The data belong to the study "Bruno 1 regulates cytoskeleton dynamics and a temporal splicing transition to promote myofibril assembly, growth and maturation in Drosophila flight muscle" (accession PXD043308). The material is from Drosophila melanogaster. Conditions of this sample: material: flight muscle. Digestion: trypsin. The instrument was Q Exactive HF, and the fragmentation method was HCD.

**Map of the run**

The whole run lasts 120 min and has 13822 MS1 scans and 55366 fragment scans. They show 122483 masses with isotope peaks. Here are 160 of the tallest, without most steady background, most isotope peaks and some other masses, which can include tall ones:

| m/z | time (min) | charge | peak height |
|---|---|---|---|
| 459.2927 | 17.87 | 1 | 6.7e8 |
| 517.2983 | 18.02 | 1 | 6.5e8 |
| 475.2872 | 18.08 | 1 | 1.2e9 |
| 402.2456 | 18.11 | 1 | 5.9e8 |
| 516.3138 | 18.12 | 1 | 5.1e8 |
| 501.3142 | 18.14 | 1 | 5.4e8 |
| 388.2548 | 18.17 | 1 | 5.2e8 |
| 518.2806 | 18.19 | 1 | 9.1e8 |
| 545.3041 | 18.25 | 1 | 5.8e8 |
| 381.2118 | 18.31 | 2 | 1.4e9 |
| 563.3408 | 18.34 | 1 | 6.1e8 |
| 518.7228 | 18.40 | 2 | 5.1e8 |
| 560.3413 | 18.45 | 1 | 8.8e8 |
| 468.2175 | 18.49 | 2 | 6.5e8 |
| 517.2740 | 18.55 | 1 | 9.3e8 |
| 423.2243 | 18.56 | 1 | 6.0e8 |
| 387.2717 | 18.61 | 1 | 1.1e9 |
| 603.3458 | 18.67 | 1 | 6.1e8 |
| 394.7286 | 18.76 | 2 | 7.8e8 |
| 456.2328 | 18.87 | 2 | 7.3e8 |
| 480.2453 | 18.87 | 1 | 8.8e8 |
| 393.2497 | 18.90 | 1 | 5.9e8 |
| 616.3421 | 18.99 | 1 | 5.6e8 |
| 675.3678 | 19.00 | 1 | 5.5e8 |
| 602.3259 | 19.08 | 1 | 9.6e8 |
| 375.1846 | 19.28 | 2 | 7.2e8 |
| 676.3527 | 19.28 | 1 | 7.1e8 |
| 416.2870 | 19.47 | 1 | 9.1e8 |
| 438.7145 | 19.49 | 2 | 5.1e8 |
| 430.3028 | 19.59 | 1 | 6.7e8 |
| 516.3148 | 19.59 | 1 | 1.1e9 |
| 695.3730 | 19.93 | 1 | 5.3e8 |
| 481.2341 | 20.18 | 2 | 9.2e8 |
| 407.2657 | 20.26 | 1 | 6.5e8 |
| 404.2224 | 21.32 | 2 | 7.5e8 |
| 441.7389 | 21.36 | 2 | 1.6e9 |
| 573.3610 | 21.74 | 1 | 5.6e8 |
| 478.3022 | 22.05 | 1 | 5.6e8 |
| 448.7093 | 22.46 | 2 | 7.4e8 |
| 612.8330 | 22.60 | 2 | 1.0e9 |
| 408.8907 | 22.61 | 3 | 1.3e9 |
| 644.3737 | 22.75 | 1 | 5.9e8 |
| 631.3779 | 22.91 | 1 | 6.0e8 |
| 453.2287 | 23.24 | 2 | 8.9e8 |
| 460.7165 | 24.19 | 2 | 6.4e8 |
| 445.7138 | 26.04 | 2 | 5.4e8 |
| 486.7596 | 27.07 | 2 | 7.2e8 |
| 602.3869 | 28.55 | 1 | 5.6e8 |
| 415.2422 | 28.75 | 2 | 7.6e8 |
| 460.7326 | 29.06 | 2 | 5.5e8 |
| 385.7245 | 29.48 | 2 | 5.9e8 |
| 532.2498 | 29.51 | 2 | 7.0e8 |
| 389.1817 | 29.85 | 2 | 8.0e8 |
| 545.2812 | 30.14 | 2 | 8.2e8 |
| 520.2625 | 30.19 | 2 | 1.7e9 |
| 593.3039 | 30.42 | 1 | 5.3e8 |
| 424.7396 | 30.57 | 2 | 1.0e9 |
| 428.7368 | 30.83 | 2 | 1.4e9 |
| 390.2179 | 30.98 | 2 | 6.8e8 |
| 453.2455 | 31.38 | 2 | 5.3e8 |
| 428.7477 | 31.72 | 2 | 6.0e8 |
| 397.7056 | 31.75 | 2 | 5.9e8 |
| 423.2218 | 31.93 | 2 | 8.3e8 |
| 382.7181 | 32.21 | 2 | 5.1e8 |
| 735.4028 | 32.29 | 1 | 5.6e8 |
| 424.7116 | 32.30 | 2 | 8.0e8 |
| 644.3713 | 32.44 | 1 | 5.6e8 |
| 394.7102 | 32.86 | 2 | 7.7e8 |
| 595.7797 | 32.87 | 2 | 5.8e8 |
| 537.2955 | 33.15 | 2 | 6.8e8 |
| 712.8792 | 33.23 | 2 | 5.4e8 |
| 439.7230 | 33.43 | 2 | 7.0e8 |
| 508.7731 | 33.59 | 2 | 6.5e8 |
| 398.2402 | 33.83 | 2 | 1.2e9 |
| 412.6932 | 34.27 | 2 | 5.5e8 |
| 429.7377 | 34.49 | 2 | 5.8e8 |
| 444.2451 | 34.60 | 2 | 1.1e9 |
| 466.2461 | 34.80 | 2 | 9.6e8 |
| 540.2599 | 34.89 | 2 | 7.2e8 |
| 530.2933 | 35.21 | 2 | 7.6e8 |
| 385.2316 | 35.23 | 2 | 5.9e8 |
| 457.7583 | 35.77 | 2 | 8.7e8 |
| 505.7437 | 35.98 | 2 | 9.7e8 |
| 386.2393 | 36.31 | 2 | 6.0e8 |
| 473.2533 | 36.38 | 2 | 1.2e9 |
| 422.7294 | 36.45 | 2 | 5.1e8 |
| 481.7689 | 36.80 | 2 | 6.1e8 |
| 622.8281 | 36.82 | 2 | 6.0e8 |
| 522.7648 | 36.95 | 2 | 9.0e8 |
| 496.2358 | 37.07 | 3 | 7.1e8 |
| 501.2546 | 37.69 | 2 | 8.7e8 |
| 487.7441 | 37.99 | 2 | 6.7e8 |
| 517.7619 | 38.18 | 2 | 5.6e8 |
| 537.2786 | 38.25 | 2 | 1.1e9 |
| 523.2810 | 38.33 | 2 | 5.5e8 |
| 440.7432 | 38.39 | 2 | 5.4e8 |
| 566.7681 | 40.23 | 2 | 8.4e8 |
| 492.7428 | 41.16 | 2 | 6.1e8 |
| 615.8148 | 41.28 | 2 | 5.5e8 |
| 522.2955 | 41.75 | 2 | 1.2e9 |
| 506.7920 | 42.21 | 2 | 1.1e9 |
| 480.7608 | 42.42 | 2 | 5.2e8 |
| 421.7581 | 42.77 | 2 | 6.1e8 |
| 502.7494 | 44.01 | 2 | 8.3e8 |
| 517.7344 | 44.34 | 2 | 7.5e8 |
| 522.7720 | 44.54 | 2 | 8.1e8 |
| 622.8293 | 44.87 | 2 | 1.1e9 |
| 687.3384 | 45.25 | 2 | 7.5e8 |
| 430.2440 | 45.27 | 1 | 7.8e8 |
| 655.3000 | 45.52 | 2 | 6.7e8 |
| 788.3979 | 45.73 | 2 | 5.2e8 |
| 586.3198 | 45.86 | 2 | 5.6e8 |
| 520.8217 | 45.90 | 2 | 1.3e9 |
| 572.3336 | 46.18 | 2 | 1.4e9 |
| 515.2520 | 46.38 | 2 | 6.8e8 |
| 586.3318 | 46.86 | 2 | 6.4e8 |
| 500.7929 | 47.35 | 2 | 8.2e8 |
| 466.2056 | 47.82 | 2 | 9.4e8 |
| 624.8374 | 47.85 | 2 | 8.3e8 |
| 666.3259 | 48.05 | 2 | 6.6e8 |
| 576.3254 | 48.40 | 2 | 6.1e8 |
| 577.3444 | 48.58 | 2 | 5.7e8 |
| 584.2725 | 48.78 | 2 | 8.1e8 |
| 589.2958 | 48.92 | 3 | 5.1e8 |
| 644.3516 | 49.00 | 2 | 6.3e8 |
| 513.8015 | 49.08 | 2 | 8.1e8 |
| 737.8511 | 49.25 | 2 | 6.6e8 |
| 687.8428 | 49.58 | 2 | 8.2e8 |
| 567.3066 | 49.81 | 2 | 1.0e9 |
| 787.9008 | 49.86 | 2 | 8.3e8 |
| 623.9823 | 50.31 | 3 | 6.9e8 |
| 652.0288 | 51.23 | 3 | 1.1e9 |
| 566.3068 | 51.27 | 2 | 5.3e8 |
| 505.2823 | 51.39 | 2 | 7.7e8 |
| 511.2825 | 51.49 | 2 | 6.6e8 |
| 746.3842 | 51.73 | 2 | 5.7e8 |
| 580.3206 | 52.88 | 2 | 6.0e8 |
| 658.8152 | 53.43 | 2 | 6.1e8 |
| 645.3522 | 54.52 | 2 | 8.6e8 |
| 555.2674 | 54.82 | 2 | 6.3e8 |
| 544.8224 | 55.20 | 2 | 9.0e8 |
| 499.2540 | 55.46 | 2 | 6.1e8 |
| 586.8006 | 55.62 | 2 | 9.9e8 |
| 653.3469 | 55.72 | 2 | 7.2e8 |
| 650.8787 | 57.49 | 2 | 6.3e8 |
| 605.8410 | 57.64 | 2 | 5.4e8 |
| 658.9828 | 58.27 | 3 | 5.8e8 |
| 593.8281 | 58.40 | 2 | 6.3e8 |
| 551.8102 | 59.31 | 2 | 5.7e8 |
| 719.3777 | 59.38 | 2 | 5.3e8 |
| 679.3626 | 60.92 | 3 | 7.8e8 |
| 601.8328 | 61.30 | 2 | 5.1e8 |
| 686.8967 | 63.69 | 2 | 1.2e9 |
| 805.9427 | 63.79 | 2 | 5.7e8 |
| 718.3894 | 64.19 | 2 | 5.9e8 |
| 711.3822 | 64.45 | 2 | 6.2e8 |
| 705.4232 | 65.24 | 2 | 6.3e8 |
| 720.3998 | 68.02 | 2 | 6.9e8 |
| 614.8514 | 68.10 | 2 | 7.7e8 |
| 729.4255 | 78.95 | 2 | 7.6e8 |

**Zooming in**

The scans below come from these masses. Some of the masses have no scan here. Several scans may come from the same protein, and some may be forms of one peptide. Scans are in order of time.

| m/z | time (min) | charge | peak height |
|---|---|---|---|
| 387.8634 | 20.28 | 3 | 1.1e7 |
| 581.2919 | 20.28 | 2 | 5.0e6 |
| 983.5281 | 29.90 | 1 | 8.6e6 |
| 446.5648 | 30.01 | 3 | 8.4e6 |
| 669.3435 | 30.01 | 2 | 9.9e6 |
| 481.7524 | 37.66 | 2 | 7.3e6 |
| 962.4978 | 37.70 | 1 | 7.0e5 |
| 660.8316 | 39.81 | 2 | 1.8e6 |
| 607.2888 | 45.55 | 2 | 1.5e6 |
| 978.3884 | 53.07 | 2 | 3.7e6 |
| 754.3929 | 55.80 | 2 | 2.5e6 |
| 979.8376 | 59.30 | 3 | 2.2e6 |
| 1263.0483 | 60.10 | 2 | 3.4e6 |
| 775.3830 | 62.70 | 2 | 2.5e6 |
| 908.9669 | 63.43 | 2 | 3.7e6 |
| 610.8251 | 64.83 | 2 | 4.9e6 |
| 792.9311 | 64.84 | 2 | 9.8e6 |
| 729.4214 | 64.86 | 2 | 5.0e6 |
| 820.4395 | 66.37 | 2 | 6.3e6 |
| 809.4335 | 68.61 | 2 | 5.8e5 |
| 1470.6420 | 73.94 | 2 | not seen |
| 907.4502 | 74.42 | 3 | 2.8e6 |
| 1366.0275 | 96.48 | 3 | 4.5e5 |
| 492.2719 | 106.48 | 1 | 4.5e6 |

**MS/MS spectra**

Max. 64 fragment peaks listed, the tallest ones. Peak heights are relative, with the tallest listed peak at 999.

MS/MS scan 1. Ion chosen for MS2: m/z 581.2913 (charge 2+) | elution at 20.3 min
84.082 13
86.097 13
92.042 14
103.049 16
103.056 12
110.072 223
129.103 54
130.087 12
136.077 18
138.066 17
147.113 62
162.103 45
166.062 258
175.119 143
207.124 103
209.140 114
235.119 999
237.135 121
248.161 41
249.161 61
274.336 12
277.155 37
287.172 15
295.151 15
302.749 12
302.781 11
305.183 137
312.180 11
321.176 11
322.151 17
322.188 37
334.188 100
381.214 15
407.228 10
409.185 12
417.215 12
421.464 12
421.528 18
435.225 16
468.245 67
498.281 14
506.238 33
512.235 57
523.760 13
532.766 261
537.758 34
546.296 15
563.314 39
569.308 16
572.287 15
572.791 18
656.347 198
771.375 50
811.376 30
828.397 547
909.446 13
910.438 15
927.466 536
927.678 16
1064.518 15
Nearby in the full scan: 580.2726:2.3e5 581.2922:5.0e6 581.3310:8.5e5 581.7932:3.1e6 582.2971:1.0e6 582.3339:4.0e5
Sequence: PHVGDSASVHR
Conf.: 0.99
From: Small ribosomal subunit protein uS10 (RpS20, P55828)
Annotated peaks: y1 +R 175.119, y2 +H 312.180, y4 +SV 498.281, y6 +SA 656.347, y7 +D 771.375, y8 +G 828.397, y9 +V 927.466, y10 +H 1064.518, y10^2 532.766, b2 +PH 235.119, b3 +V 334.188, b5 +GD 506.238, y2-17 295.151, y8-17 811.376, y9-17 910.438, y10-18^2 523.760, a2 207.124, parent-18^2 572.287, internal-HV-28 209.140, internal-HV 237.135, internal-HVGD 409.185, imm H 110.072, parent-18^2 isotope 572.791

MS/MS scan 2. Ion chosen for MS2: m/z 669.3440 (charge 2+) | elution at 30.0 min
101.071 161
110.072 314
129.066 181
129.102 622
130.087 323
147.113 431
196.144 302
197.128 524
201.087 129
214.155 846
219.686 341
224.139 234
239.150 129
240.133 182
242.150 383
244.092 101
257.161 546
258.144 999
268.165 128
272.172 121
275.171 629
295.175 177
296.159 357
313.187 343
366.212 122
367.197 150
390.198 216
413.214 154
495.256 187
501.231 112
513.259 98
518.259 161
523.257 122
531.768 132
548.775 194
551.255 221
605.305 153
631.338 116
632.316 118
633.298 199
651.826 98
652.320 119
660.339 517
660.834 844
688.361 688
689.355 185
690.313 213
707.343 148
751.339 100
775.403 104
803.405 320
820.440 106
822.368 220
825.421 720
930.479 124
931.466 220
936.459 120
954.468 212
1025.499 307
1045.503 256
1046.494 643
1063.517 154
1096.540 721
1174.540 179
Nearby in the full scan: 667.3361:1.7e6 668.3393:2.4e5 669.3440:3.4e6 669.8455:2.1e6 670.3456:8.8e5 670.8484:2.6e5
Sequence: QLAAEHGLQDQK
Conf.: 0.99
From: LD37516p (Dmel\CG11771, Q9VC06)
Annotated peaks: y1 +K 147.113, y2 +Q 275.171, y3 +D 390.198, y4 +Q 518.259, y5 +L 631.338, y6 +G 688.361, y7 +H 825.421, y7^2 413.214, y8 +E 954.468, y9 +A 1025.499, y10 +A 1096.540, y10^2 548.775, b2 +QL 242.150, b3 +A 313.187, b5 +AE 513.259, b7 +HG 707.343, b8 +L 820.440, b10 +QD 1063.517, y1-18 129.102, y1-17 130.087, y2-18 257.161, y2-17 258.144, y4-17 501.231, y8-18 936.459, b2-18 224.139, b3-18 295.175, b3-17 296.159, b4-18 366.212, b4-17 367.197, b5-18 495.256, b6-18 632.316, b6-17 633.298, b7-17 690.313, b8-17 803.405, b9-18 930.479, b9-17 931.466, b10-18 1045.503, b10-17 1046.494, b10-18^2 523.257, b11-17 1174.540, a1 101.071, a2 214.155, parent-18^2 660.339, parent-17^2 660.834, internal-AE 201.087, internal-QD 244.092, imm H 110.072

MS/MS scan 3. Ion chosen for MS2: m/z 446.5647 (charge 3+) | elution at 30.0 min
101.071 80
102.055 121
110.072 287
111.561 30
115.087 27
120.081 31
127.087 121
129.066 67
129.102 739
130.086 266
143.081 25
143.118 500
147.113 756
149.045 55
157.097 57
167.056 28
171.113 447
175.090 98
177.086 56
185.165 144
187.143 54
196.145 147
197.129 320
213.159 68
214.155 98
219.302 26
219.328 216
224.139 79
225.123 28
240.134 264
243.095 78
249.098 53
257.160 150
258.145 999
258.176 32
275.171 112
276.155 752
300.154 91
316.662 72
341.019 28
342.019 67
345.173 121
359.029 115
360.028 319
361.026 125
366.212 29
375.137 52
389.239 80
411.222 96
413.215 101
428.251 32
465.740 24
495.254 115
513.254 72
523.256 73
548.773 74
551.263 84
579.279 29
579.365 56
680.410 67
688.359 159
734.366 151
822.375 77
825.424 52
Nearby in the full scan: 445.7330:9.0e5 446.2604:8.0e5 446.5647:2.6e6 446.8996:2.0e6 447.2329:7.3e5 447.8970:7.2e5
Same neutral mass as scan 2, at another charge and at about the same time. Recurring here: that scan's y1, y2, y6, y7, y7^2 and y10^2.
Sequence: QLAAEHGLQDQK
Conf.: 0.99
From: LD37516p (Dmel\CG11771, Q9VC06)
Annotated peaks: y1 +K 147.113, y2 +Q 275.171, y6 688.359, y7 +H 825.424, y7^2 413.215, y9^2 +AE 513.254, y10^2 +A 548.773, y1-18 129.102, y1-17 130.086, y2-18 257.160, y2-17 258.145, b2-18 224.139, b2-17 225.123, b4-18 366.212, b5-18 495.254, b6-18^2 316.662, b7-18^2 345.173, b9-18^2 465.740, b10-18^2 523.256, a1 101.071, a2 214.155, imm E 102.055, imm H 110.072

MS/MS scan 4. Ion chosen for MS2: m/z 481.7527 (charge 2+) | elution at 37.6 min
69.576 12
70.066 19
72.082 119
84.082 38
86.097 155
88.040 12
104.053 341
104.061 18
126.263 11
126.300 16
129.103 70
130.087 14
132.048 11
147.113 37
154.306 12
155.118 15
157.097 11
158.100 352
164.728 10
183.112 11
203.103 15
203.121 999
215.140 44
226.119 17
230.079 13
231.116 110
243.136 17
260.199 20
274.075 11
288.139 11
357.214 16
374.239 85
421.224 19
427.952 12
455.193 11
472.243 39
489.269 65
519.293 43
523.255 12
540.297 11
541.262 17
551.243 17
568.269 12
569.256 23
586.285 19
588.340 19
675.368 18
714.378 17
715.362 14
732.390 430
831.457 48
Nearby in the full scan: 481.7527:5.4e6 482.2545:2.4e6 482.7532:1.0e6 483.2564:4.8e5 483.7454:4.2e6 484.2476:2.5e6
Sequence: MVGSVDNLK
Conf.: 0.99
From: LD37516p (Dmel\CG11771, Q9VC06)
Annotated peaks: y1 +K 147.113, y2 +L 260.199, y3 +N 374.239, y4 +D 489.269, y5 +V 588.340, y6 +S 675.368, y7 +G 732.390, y8 +V 831.457, b2 +MV 231.116, b3 +G 288.139, y1-18 129.103, y1-17 130.087, y3-17 357.214, y4-17 472.243, y7-18 714.378, y7-17 715.362, a2 203.121, internal-VG 157.097, internal-DN 230.079, imm V 72.082, imm K-17 84.082, imm L/I 86.097, imm D 88.040, imm M 104.053

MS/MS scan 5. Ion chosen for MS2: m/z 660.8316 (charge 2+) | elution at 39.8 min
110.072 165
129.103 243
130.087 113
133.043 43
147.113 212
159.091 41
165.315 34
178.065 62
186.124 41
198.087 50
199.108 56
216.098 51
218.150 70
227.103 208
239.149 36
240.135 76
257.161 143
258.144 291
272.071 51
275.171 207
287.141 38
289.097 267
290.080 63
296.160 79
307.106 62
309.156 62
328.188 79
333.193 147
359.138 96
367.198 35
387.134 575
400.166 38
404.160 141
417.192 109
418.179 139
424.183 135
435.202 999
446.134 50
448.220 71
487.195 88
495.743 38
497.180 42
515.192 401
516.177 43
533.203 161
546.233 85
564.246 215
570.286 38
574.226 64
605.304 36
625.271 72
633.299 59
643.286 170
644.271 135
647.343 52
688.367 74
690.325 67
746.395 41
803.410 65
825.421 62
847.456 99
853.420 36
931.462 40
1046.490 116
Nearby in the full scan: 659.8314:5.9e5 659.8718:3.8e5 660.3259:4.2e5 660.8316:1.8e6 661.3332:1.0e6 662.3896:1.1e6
Compared with scan 3, the neutral mass is about 17.02 Da lighter. Shared peaks include that scan's y1, y2, y6 and y7.
Sequence: (pyro)-QLAAEHGLQDQK
Conf.: 0.99
From: LD37516p (Dmel\CG11771, Q9VC06)
Annotated peaks: y1 +K 147.113, y2 +Q 275.171, y6 688.367, y7 +H 825.421, b3 +(pyro)-QLA 296.160, b4 +A 367.198, b6 +EH 633.299, b7 +G 690.325, b8 +L 803.410, b9 +Q 931.462, b10 +D 1046.490, y1-18 129.103, y1-17 130.087, y2-18 257.161, y2-17 258.144, a6 605.304, imm H 110.072

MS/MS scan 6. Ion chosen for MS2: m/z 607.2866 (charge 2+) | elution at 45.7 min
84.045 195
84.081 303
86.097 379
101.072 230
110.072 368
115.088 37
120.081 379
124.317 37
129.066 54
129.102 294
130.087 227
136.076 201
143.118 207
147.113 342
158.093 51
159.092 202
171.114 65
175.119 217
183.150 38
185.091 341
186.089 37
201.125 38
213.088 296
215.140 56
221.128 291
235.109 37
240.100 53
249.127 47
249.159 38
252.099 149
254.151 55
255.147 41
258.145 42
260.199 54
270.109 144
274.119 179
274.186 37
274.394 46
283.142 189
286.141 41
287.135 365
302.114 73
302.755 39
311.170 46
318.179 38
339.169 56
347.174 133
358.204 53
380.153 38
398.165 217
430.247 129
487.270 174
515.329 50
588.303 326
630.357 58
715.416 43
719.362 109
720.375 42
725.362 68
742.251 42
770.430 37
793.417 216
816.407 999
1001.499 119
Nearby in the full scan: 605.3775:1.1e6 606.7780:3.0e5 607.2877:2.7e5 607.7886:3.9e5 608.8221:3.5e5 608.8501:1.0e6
Sequence: DPGQPMTGPWK
Conf.: 0.99
From: LD37516p (Dmel\CG11771, Q9VC06)
Annotated peaks: y1 +K 147.113, y3 +PW 430.247, y4 +G 487.270, y5 +T 588.303, y6 +M 719.362, y7 +P 816.407, y9 +GQ 1001.499, b2 +DP 213.088, b3 +G 270.109, b4 +Q 398.165, y1-18 129.102, y1-17 130.087, b3-18 252.099, b4-18 380.153, a2 185.091, internal-GQ-28 158.093, internal-GQ 186.089, internal-PGQ 283.142, imm Q-17 84.045, imm K-17 84.081, imm Q 101.072, imm W 159.092

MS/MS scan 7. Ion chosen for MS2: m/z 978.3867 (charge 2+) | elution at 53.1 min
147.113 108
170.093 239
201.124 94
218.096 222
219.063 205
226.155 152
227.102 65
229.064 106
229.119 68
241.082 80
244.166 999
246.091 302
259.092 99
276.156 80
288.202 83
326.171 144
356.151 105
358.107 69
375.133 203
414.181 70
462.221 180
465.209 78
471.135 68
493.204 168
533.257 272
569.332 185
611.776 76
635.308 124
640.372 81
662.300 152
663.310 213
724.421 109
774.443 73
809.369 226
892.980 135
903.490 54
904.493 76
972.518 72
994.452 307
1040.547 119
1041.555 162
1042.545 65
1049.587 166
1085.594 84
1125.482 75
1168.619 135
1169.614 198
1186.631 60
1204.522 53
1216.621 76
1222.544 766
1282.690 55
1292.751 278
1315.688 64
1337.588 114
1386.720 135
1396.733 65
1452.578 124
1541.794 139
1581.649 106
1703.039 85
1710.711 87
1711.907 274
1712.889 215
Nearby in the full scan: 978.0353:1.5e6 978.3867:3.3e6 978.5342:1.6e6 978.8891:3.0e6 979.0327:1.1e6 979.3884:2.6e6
Sequence: NMEEDDPMGQFEAGEEK
Conf.: 0.99
From: Uncharacterized protein, isoform E (CG17041, B7YZE5)
Annotated peaks: y1 +K 147.113, y2 +E 276.156, y4 +GE 462.221, y5 +A 533.257, y6 +E 662.300, y7 +F 809.369, y9 +GQ 994.452, y10 +M 1125.482, y11 +P 1222.544, y11^2 611.776, y14 +EDD 1581.649, b2 +NM 246.091, b3 +E 375.133, y11-18 1204.522, b2-17 229.064, b3-17 358.107, a2 218.096, internal-PMGQ 414.181

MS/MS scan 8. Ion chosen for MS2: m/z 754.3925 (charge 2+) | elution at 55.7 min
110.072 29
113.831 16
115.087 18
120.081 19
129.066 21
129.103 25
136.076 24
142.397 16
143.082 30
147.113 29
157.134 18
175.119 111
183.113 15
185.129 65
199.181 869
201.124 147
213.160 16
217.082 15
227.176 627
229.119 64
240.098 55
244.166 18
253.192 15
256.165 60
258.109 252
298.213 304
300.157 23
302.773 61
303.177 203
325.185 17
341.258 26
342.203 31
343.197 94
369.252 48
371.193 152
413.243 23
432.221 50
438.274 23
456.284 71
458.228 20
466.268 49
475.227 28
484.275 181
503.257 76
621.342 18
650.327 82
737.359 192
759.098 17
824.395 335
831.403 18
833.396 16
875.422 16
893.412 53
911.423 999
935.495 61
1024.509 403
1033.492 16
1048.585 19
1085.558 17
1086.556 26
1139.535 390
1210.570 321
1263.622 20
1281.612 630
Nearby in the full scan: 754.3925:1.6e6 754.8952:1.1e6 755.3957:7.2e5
Sequence: LIAADISSSFAEQR
Conf.: 0.99
From: LD37516p (Dmel\CG11771, Q9VC06)
Annotated peaks: y1 +R 175.119, y2 +Q 303.177, y3 +E 432.221, y4 +A 503.257, y5 +F 650.327, y6 +S 737.359, y7 +S 824.395, y8 +S 911.423, y9 +I 1024.509, y10 +D 1139.535, y11 +A 1210.570, y12 +A 1281.612, b2 +LI 227.176, b3 +A 298.213, b4 +A 369.252, b5 +D 484.275, y8-18 893.412, b5-18 466.268, a2 199.181, a4 341.258, a5 456.284, internal-AA-28 115.087, internal-AA 143.082, internal-IA-28 157.134, internal-IS-18 183.113, internal-IA 185.129, internal-IS 201.124, internal-DI 229.119, internal-EQ-18 240.098, internal-IAA 256.165, internal-EQ 258.109, internal-ADI 300.157, internal-IAAD 371.193, imm F 120.081

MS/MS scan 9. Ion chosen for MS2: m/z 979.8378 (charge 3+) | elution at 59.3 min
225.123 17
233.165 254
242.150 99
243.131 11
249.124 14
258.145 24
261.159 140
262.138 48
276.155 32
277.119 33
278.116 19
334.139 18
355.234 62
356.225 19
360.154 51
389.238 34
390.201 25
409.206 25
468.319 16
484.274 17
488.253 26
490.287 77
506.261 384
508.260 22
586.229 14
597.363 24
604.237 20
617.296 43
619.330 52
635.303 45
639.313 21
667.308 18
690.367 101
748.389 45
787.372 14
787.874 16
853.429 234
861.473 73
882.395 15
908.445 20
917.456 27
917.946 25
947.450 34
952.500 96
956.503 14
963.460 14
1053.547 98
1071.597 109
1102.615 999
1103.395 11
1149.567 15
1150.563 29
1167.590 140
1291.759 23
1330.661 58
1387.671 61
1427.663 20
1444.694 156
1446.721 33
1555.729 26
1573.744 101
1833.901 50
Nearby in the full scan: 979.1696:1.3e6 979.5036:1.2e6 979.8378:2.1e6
Sequence: no peptide assigned

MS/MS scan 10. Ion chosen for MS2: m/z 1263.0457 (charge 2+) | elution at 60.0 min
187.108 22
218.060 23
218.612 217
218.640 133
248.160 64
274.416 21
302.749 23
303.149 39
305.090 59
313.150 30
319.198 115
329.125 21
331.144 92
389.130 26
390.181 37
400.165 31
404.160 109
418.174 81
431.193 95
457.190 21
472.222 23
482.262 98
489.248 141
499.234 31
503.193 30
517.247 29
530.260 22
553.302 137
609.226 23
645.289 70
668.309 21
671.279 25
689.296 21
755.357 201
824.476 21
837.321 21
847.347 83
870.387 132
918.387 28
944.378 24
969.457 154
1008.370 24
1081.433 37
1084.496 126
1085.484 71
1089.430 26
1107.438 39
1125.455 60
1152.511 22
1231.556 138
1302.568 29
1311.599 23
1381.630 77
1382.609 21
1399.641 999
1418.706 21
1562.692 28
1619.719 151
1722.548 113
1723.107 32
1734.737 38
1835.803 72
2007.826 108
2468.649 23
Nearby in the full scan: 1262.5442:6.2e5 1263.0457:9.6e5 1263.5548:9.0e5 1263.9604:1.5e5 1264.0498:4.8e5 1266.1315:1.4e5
Sequence: VSC(cam)GIGDTDGYPAFDVDSDAYATK with an M+1 precursor
Conf.: 0.99
From: Uncharacterized protein, isoform E (CG17041, B7YZE5)
Annotated peaks: y2 +TK 248.160, y3 +A 319.198, y4 +Y 482.262, y5 +A 553.302, y7 +SD 755.357, y8 +D 870.387, y9 +V 969.457, y10 +D 1084.496, y11 +F 1231.556, y12 +A 1302.568, y13 +P 1399.641, y14 +Y 1562.692, y15 +G 1619.719, y16 +D 1734.737, y17 +T 1835.803, y17^2 918.387, y19 +GD 2007.826, b2 +VS 187.108, b4 +C(cam)G 404.160, b5 +I 517.247, b7 +GD 689.296, b11 1125.455, y13-18 1381.630, y13-17 1382.609, b3-18 329.125, b5-18 499.234, b7-18 671.279, b10-18 944.378, b11-18 1107.438, a5 489.248, internal-C(cam)G 218.060, internal-SC(cam)G 305.090, internal-C(cam)GI 331.144, internal-GDTD 389.130, internal-SC(cam)GI 418.174, internal-PAFD 431.193, internal-PAFDV 530.260, internal-PAFDVD 645.289

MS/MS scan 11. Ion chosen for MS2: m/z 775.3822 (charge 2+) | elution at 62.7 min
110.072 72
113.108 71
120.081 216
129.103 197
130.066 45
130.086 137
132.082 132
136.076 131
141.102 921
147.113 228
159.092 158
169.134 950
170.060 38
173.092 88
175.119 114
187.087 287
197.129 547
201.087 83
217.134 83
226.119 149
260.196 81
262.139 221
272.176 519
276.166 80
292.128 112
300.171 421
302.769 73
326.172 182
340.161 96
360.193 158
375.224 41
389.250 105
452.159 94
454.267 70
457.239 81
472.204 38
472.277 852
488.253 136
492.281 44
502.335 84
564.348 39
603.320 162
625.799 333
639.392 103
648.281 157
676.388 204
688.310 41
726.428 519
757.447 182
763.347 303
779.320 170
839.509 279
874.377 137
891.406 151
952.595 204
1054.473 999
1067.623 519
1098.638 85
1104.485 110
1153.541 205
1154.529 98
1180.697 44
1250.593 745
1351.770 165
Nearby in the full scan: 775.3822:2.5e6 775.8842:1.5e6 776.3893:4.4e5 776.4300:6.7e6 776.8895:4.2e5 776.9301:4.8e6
Sequence: LWPVYQC(cam)MPLDK
Conf.: 0.99
From: LD37516p (Dmel\CG11771, Q9VC06)
Annotated peaks: y1 +K 147.113, y2 +D 262.139, y3 +L 375.224, y4 +P 472.277, y5 +M 603.320, y6 +C(cam) 763.347, y7 +Q 891.406, y8 +Y 1054.473, y9 +V 1153.541, y10 +P 1250.593, y10^2 625.799, b2 +LW 300.171, y1-18 129.103, y1-17 130.086, y4-18 454.267, y7-17 874.377, a2 272.176, internal-PV-28 169.134, internal-PV 197.129, internal-YQ 292.128, internal-PLD 326.172, internal-PVY 360.193, internal-YQC(cam) 452.159, internal-PVYQ 488.253, internal-PVYQC(cam) 648.281, internal-PVYQC(cam)M 779.320, imm Y 136.076, imm W 159.092

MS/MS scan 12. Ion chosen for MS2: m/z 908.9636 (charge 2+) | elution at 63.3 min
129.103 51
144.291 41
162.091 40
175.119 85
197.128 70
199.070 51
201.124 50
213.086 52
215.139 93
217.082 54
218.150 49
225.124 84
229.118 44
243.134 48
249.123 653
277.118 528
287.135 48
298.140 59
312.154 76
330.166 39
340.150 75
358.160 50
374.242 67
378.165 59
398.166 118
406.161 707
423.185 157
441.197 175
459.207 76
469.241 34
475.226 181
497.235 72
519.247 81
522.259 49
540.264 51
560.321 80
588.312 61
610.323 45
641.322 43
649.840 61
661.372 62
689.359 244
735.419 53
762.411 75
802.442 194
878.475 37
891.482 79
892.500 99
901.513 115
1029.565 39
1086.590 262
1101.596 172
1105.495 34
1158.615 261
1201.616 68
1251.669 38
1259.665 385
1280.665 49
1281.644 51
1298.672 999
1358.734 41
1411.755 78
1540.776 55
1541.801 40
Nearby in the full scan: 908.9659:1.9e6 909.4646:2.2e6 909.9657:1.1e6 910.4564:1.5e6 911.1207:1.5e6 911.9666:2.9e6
Sequence: ELDTVTGPLETTWGVAK
Conf.: 0.90
From: LD37516p (Dmel\CG11771, Q9VC06)
Annotated peaks: y2 +AK 218.150, y4 +GV 374.242, y5 +W 560.321, y6 +T 661.372, y7 +T 762.411, y10 +PLE 1101.596, y11 +G 1158.615, y12 +T 1259.665, y13 +V 1358.734, b2 +EL 243.134, b3 +D 358.160, b4 +T 459.207, y1-18 129.103, y2-17 201.124, b2-18 225.124, b3-18 340.150, b4-18 441.197, b5-18 540.264, b6-18 641.322, a2 215.139, a3 330.166

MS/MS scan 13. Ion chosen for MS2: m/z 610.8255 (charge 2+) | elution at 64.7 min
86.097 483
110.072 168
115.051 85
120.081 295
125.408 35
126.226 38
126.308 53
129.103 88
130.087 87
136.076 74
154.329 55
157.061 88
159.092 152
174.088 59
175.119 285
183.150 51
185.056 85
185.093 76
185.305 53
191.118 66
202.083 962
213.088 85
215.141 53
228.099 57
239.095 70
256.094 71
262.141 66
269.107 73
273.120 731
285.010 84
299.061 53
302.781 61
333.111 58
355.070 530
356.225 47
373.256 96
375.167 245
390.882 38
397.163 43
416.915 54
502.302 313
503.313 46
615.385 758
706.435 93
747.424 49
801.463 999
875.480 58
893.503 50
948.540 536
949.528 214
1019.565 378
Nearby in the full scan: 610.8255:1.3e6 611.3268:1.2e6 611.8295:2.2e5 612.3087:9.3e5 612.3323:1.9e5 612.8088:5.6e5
Sequence: SNAFWLEVVR
Conf.: 0.99
From: LD37516p (Dmel\CG11771, Q9VC06)
Annotated peaks: y1 +R 175.119, y3 +VV 373.256, y4 +E 502.302, y5 +L 615.385, y6 +W 801.463, y7 +F 948.540, y8 +A 1019.565, b2 +SN 202.083, b3 +A 273.120, b2-17 185.056, b3-17 256.094, a2 174.088, imm L/I 86.097, imm F 120.081, imm W 159.092

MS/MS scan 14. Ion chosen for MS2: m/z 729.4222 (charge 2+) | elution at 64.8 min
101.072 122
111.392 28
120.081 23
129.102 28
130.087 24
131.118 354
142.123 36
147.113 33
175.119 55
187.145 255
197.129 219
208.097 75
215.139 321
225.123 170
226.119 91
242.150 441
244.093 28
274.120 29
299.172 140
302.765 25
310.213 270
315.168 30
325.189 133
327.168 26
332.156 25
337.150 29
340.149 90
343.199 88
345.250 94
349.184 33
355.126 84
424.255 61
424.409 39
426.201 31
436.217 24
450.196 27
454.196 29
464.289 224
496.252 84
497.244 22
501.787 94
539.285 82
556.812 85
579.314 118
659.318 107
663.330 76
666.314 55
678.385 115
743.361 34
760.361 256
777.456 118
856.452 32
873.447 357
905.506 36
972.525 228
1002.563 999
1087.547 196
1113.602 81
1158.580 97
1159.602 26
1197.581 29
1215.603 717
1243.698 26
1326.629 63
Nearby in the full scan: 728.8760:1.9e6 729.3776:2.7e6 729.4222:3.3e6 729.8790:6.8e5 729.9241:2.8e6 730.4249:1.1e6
Sequence: ITLQPQVVDGFLK
Conf.: 0.99
From: LD37516p (Dmel\CG11771, Q9VC06)
Annotated peaks: y1 +K 147.113, y4 +GFL 464.289, y5 +D 579.314, y6 +V 678.385, y7 +V 777.456, y8 +Q 905.506, y9 +P 1002.563, y9^2 501.787, y11 +LQ 1243.698, b2 +IT 215.139, y1-18 129.102, y1-17 130.087, y10-17 1113.602, y10-18^2 556.812, b2-18 197.129, b3-18 310.213, a2 187.145, internal-PQV 325.189, internal-TLQ 343.199, internal-PQVV 424.255, internal-PQVVD 539.285, imm Q 101.072, imm F 120.081
Apparently also in the isolation window: LQGADVLTYFSSR, charge 2, m/z 728.88; its peaks: y1 175.119, b2 242.150, b3 299.172, y3 349.184, y4 496.252, y5 659.318, y6 760.361, y7 873.447, y9 1087.547, y10 1158.580, y11 1215.603

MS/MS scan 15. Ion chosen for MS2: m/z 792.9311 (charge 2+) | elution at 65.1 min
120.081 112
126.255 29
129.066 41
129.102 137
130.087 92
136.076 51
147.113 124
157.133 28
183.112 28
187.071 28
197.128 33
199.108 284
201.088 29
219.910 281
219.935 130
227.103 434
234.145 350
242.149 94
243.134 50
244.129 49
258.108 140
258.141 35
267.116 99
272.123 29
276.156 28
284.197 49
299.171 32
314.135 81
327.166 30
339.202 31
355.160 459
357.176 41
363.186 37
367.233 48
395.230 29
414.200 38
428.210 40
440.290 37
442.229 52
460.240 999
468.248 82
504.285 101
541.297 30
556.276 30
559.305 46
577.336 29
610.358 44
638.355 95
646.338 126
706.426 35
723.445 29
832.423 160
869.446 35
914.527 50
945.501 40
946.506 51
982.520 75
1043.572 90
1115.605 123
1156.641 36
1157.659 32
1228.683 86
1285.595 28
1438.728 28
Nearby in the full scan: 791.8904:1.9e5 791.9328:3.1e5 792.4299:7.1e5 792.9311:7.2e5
Sequence: PEQLGLLWSVPESK with an M+2 precursor
Conf.: 0.99
From: Uncharacterized protein, isoform E (CG17041, B7YZE5)
Annotated peaks: y1 +K 147.113, y2 +S 234.145, y3 +E 363.186, y4 +P 460.240, y5 +V 559.305, y6 +S 646.338, y7 +W 832.423, y8 +L 945.501, y10 +GL 1115.605, y11 +L 1228.683, b2 +PE 227.103, b3 +Q 355.160, b4 +L 468.248, b6 +GL 638.355, y1-18 129.102, y1-17 130.087, y4-18 442.229, y5-18 541.297, a2 199.108, a3 327.166, a6 610.358, internal-VP 197.128, internal-QL 242.149, internal-EQ 258.108, internal-LGL 284.197, internal-QLG 299.171, internal-PES 314.135, internal-EQLG 428.210, y8 isotope 946.506

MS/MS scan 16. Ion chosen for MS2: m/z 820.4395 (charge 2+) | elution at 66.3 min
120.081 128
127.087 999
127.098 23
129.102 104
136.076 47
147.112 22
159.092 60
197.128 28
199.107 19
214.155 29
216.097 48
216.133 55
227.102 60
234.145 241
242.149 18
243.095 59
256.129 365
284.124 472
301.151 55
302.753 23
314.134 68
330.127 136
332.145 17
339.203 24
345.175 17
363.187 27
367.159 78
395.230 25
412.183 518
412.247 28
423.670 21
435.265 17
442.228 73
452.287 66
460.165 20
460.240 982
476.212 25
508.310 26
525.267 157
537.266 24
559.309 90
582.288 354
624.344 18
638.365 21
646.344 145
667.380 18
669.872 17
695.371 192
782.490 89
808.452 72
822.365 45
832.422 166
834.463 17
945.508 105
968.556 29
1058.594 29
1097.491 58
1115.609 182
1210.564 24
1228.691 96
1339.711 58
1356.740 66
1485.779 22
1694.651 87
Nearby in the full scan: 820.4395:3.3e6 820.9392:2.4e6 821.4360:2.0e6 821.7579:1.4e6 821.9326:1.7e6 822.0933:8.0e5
Sequence: (cam)-PEQLGLLWSVPESK
Conf.: 0.90
From: Uncharacterized protein, isoform E (CG17041, B7YZE5)
Annotated peaks: y1 +K 147.112, y2 +S 234.145, y3 +E 363.187, y4 +P 460.240, y5 +V 559.309, y6 +S 646.344, y7 +W 832.422, y8 +L 945.508, y9 +L 1058.594, y10 +G 1115.609, y11 +L 1228.691, y12 +Q 1356.740, y13 +E 1485.779, b2 +(cam)-PE 284.124, b3 +Q 412.183, b4 +L 525.267, b5 +G 582.288, b6 +L 695.371, b7 +L 808.452, y1-18 129.102, y2-18 216.133, y3-18 345.175, y4-18 442.228, y12-17 1339.711, y12-18^2 669.872, a1 127.087, a2 256.129, a6 667.380, internal-VP 197.128, internal-PE-28 199.107, internal-QL-28 214.155, internal-PE 227.102, internal-QL 242.149, internal-PES 314.134, imm W 159.092

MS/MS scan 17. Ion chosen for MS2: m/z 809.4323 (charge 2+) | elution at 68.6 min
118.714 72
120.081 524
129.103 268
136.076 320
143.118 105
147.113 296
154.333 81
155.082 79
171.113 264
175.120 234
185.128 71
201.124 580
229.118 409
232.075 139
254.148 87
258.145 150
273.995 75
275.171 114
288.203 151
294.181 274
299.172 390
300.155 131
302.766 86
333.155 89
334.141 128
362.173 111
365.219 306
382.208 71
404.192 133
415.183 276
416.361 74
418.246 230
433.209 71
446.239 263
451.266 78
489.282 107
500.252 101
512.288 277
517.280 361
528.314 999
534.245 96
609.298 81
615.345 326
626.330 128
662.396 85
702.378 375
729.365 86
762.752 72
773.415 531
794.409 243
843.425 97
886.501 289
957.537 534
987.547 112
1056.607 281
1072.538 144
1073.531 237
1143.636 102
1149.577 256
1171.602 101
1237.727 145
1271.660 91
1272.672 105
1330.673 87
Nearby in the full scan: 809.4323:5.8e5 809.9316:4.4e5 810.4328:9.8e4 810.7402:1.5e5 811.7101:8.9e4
Sequence: DIADFVALASSPGVQK
Conf.: 0.99
From: Enoyl-CoA delta isomerase 1, mitochondrial (Dmel\CG4594, Q9VL67)
Annotated peaks: y1 +K 147.113, y2 +Q 275.171, y5 +PGV 528.314, y6 +S 615.345, y7 +S 702.378, y8 +A 773.415, y9 +L 886.501, y10 +A 957.537, y11 +V 1056.607, b2 +DI 229.118, b3 +A 300.155, b4 +D 415.183, y1-18 129.103, y2-17 258.145, b11-18 1072.538, a2 201.124, internal-VA-28 143.118, internal-PG 155.082, internal-VA 171.113, internal-IA 185.128, internal-PGV 254.148, internal-ADF 334.141, internal-DFV 362.173, internal-PGVQ 382.208, internal-ADFV 433.209, imm F 120.081

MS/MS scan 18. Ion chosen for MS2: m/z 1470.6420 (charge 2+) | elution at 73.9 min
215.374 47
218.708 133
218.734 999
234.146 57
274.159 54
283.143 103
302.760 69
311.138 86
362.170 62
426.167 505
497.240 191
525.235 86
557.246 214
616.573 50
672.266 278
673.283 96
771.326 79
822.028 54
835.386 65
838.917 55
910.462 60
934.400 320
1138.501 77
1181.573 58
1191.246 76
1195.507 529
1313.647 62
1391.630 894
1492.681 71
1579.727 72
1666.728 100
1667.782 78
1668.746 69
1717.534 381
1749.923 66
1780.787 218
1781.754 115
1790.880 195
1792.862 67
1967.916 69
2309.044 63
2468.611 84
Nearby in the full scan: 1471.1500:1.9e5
Sequence: FYDVFDADSVNSSTPVGGFYVDC(cam)YSK with an M+1 precursor
Conf.: 0.99
From: LD37516p (Dmel\CG11771, Q9VC06)
Annotated peaks: y2 +SK 234.146, y4 +C(cam)Y 557.246, y5 +D 672.266, y6 +V 771.326, y7 +Y 934.400, y9 +GF 1138.501, y10 +G 1195.507, y12 +PV 1391.630, y13 +T 1492.681, y14 +S 1579.727, y15 +S 1666.728, y16 +N 1780.787, b2 +FY 311.138, b3 +D 426.167, b4 +V 525.235, a2 283.143, a4 497.240, internal-DVF 362.170

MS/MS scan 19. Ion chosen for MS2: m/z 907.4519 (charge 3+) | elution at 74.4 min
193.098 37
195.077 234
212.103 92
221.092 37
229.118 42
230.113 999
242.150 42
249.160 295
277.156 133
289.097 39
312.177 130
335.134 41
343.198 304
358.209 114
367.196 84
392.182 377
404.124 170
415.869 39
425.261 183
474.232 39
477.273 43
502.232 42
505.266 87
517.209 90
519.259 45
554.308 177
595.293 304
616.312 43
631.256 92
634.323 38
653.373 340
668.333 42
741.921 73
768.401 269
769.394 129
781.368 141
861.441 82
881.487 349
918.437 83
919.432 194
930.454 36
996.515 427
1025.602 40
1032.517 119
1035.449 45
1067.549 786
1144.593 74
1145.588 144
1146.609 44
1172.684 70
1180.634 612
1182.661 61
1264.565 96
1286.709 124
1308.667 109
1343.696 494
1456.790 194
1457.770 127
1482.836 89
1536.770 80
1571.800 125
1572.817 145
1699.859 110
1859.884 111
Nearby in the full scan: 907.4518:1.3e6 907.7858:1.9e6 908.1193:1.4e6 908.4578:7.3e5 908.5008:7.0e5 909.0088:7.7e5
Sequence: TQLAGYNLC(cam)QDLYLADLDVELHR
Conf.: 0.99
From: LD37516p (Dmel\CG11771, Q9VC06)
Annotated peaks: y2 +HR 312.177, y3 +L 425.261, y4 +E 554.308, y5 +V 653.373, y6 +D 768.401, y7 +L 881.487, y8 +D 996.515, y9 +A 1067.549, y10 +L 1180.634, y11 +Y 1343.696, y12 +L 1456.790, y13 +D 1571.800, y14 +Q 1699.859, y15 +C(cam) 1859.884, y15^2 930.454, b2 +TQ 230.113, b3 +L 343.198, b6 +AGY 634.323, b8 +NL 861.441, b11 +C(cam)QD 1264.565, b2-18 212.103, b6-18 616.312, internal-GY-28 193.098, internal-GY 221.092, internal-DL 229.118, internal-QL 242.150, internal-LY-28 249.160, internal-LY 277.156, internal-C(cam)Q 289.097, internal-GYN 335.134, internal-DLY 392.182, internal-C(cam)QD 404.124, internal-DLYL 505.266, internal-LC(cam)QD 517.209

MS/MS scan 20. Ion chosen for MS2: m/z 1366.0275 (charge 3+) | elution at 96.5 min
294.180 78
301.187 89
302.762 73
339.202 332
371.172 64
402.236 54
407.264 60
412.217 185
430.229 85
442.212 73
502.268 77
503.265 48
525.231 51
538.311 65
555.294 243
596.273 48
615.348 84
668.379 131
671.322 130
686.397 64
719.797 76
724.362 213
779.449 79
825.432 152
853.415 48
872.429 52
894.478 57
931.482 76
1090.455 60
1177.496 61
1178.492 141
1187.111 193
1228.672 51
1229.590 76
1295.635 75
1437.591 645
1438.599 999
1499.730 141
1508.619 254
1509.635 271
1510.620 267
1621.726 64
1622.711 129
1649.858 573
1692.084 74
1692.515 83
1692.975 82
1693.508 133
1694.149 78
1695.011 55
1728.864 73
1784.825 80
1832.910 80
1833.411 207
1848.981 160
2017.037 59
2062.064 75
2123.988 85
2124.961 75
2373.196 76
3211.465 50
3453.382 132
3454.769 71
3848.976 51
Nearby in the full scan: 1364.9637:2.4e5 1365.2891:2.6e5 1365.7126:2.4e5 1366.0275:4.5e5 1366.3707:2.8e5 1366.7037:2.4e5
Sequence: SAGLTPLC(cam)ALIFN(deam)FSEPQSPDAKPPLLGYDDLQMLFK with an M+1 precursor
Conf.: 0.85
Could also be: anything else [0.15]
From: LD37516p (Dmel\CG11771, Q9VC06)
Annotated peaks: y2 +FK 294.180, y3 +L 407.264, y6 +LQM 779.449, y7 +D 894.478, y10 +GYD 1229.590, y14 1649.858, y14^2 825.432, y16 +AK 1848.981, y21 2373.196, y21^2 1187.111, y26^2 1499.730, y32^2 1833.411, b5 430.229, b5-18 412.217, b9-18 853.415, a5 402.236, internal-PLC(cam) 371.172, internal-PLC(cam)A 442.212, internal-PQSPD 525.231, internal-PLC(cam)AL 555.294, internal-PLC(cam)ALI 668.379

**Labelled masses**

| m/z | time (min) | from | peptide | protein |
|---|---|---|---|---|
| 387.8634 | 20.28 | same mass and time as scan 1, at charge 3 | PHVGDSASVHR | RpS20 |
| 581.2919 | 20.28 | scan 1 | PHVGDSASVHR | RpS20 |
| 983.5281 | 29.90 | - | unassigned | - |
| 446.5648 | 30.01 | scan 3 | QLAAEHGLQDQK | LD37516p (Q9VC06) |
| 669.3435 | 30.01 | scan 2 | QLAAEHGLQDQK | LD37516p (Q9VC06) |
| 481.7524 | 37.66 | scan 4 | MVGSVDNLK | LD37516p (Q9VC06) |
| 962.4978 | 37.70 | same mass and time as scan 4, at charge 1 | MVGSVDNLK | LD37516p (Q9VC06) |
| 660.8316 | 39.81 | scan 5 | (pyro)-QLAAEHGLQDQK | LD37516p (Q9VC06) |
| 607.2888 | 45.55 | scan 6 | DPGQPMTGPWK | LD37516p (Q9VC06) |
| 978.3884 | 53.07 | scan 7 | NMEEDDPMGQFEAGEEK | Uncharacterized protein, isoform E (B7YZE5) |
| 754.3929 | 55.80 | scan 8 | LIAADISSSFAEQR | LD37516p (Q9VC06) |
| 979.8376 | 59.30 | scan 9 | unassigned | - |
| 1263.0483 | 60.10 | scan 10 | VSC(cam)GIGDTDGYPAFDVDSDAYATK with an M+1 precursor | Uncharacterized protein, isoform E (B7YZE5) |
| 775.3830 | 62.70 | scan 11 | LWPVYQC(cam)MPLDK | LD37516p (Q9VC06) |
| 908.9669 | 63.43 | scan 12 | ELDTVTGPLETTWGVAK | LD37516p (Q9VC06) |
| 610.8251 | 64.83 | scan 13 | SNAFWLEVVR | LD37516p (Q9VC06) |
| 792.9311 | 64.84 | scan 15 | PEQLGLLWSVPESK with an M+2 precursor | Uncharacterized protein, isoform E (B7YZE5) |
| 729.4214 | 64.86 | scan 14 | ITLQPQVVDGFLK | LD37516p (Q9VC06) |
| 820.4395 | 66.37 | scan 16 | (cam)-PEQLGLLWSVPESK | Uncharacterized protein, isoform E (B7YZE5) |
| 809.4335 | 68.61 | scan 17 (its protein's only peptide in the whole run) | DIADFVALASSPGVQK | Enoyl-CoA delta isomerase 1, mitochondrial (Q9VL67) (rests on one peptide) |
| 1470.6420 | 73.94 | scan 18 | FYDVFDADSVNSSTPVGGFYVDC(cam)YSK with an M+1 precursor | LD37516p (Q9VC06) |
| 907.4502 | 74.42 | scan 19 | TQLAGYNLC(cam)QDLYLADLDVELHR | LD37516p (Q9VC06) |
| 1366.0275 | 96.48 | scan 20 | SAGLTPLC(cam)ALIFN(deam)FSEPQSPDAKPPLLGYDDLQMLFK with an M+1 precursor | LD37516p (Q9VC06) |
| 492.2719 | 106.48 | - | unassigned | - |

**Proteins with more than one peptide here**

- Scans 2, 3, 4, 5, 6, 8, 11, 12, 13, 14, 18, 19 and 20: 11 peptides of LD37516p (Dmel\CG11771, Q9VC06). These scans cover residues 102-118, 243-266, 327-335, 381-392, 433-458, 478-514, 586-618, 620-631 and 659-672 of its 730 residues.
- Scans 7, 10, 15 and 16: 3 peptides of Uncharacterized protein, isoform E (CG17041, B7YZE5). These scans cover residues 2-15, 23-46 and 120-136 of its 452 residues.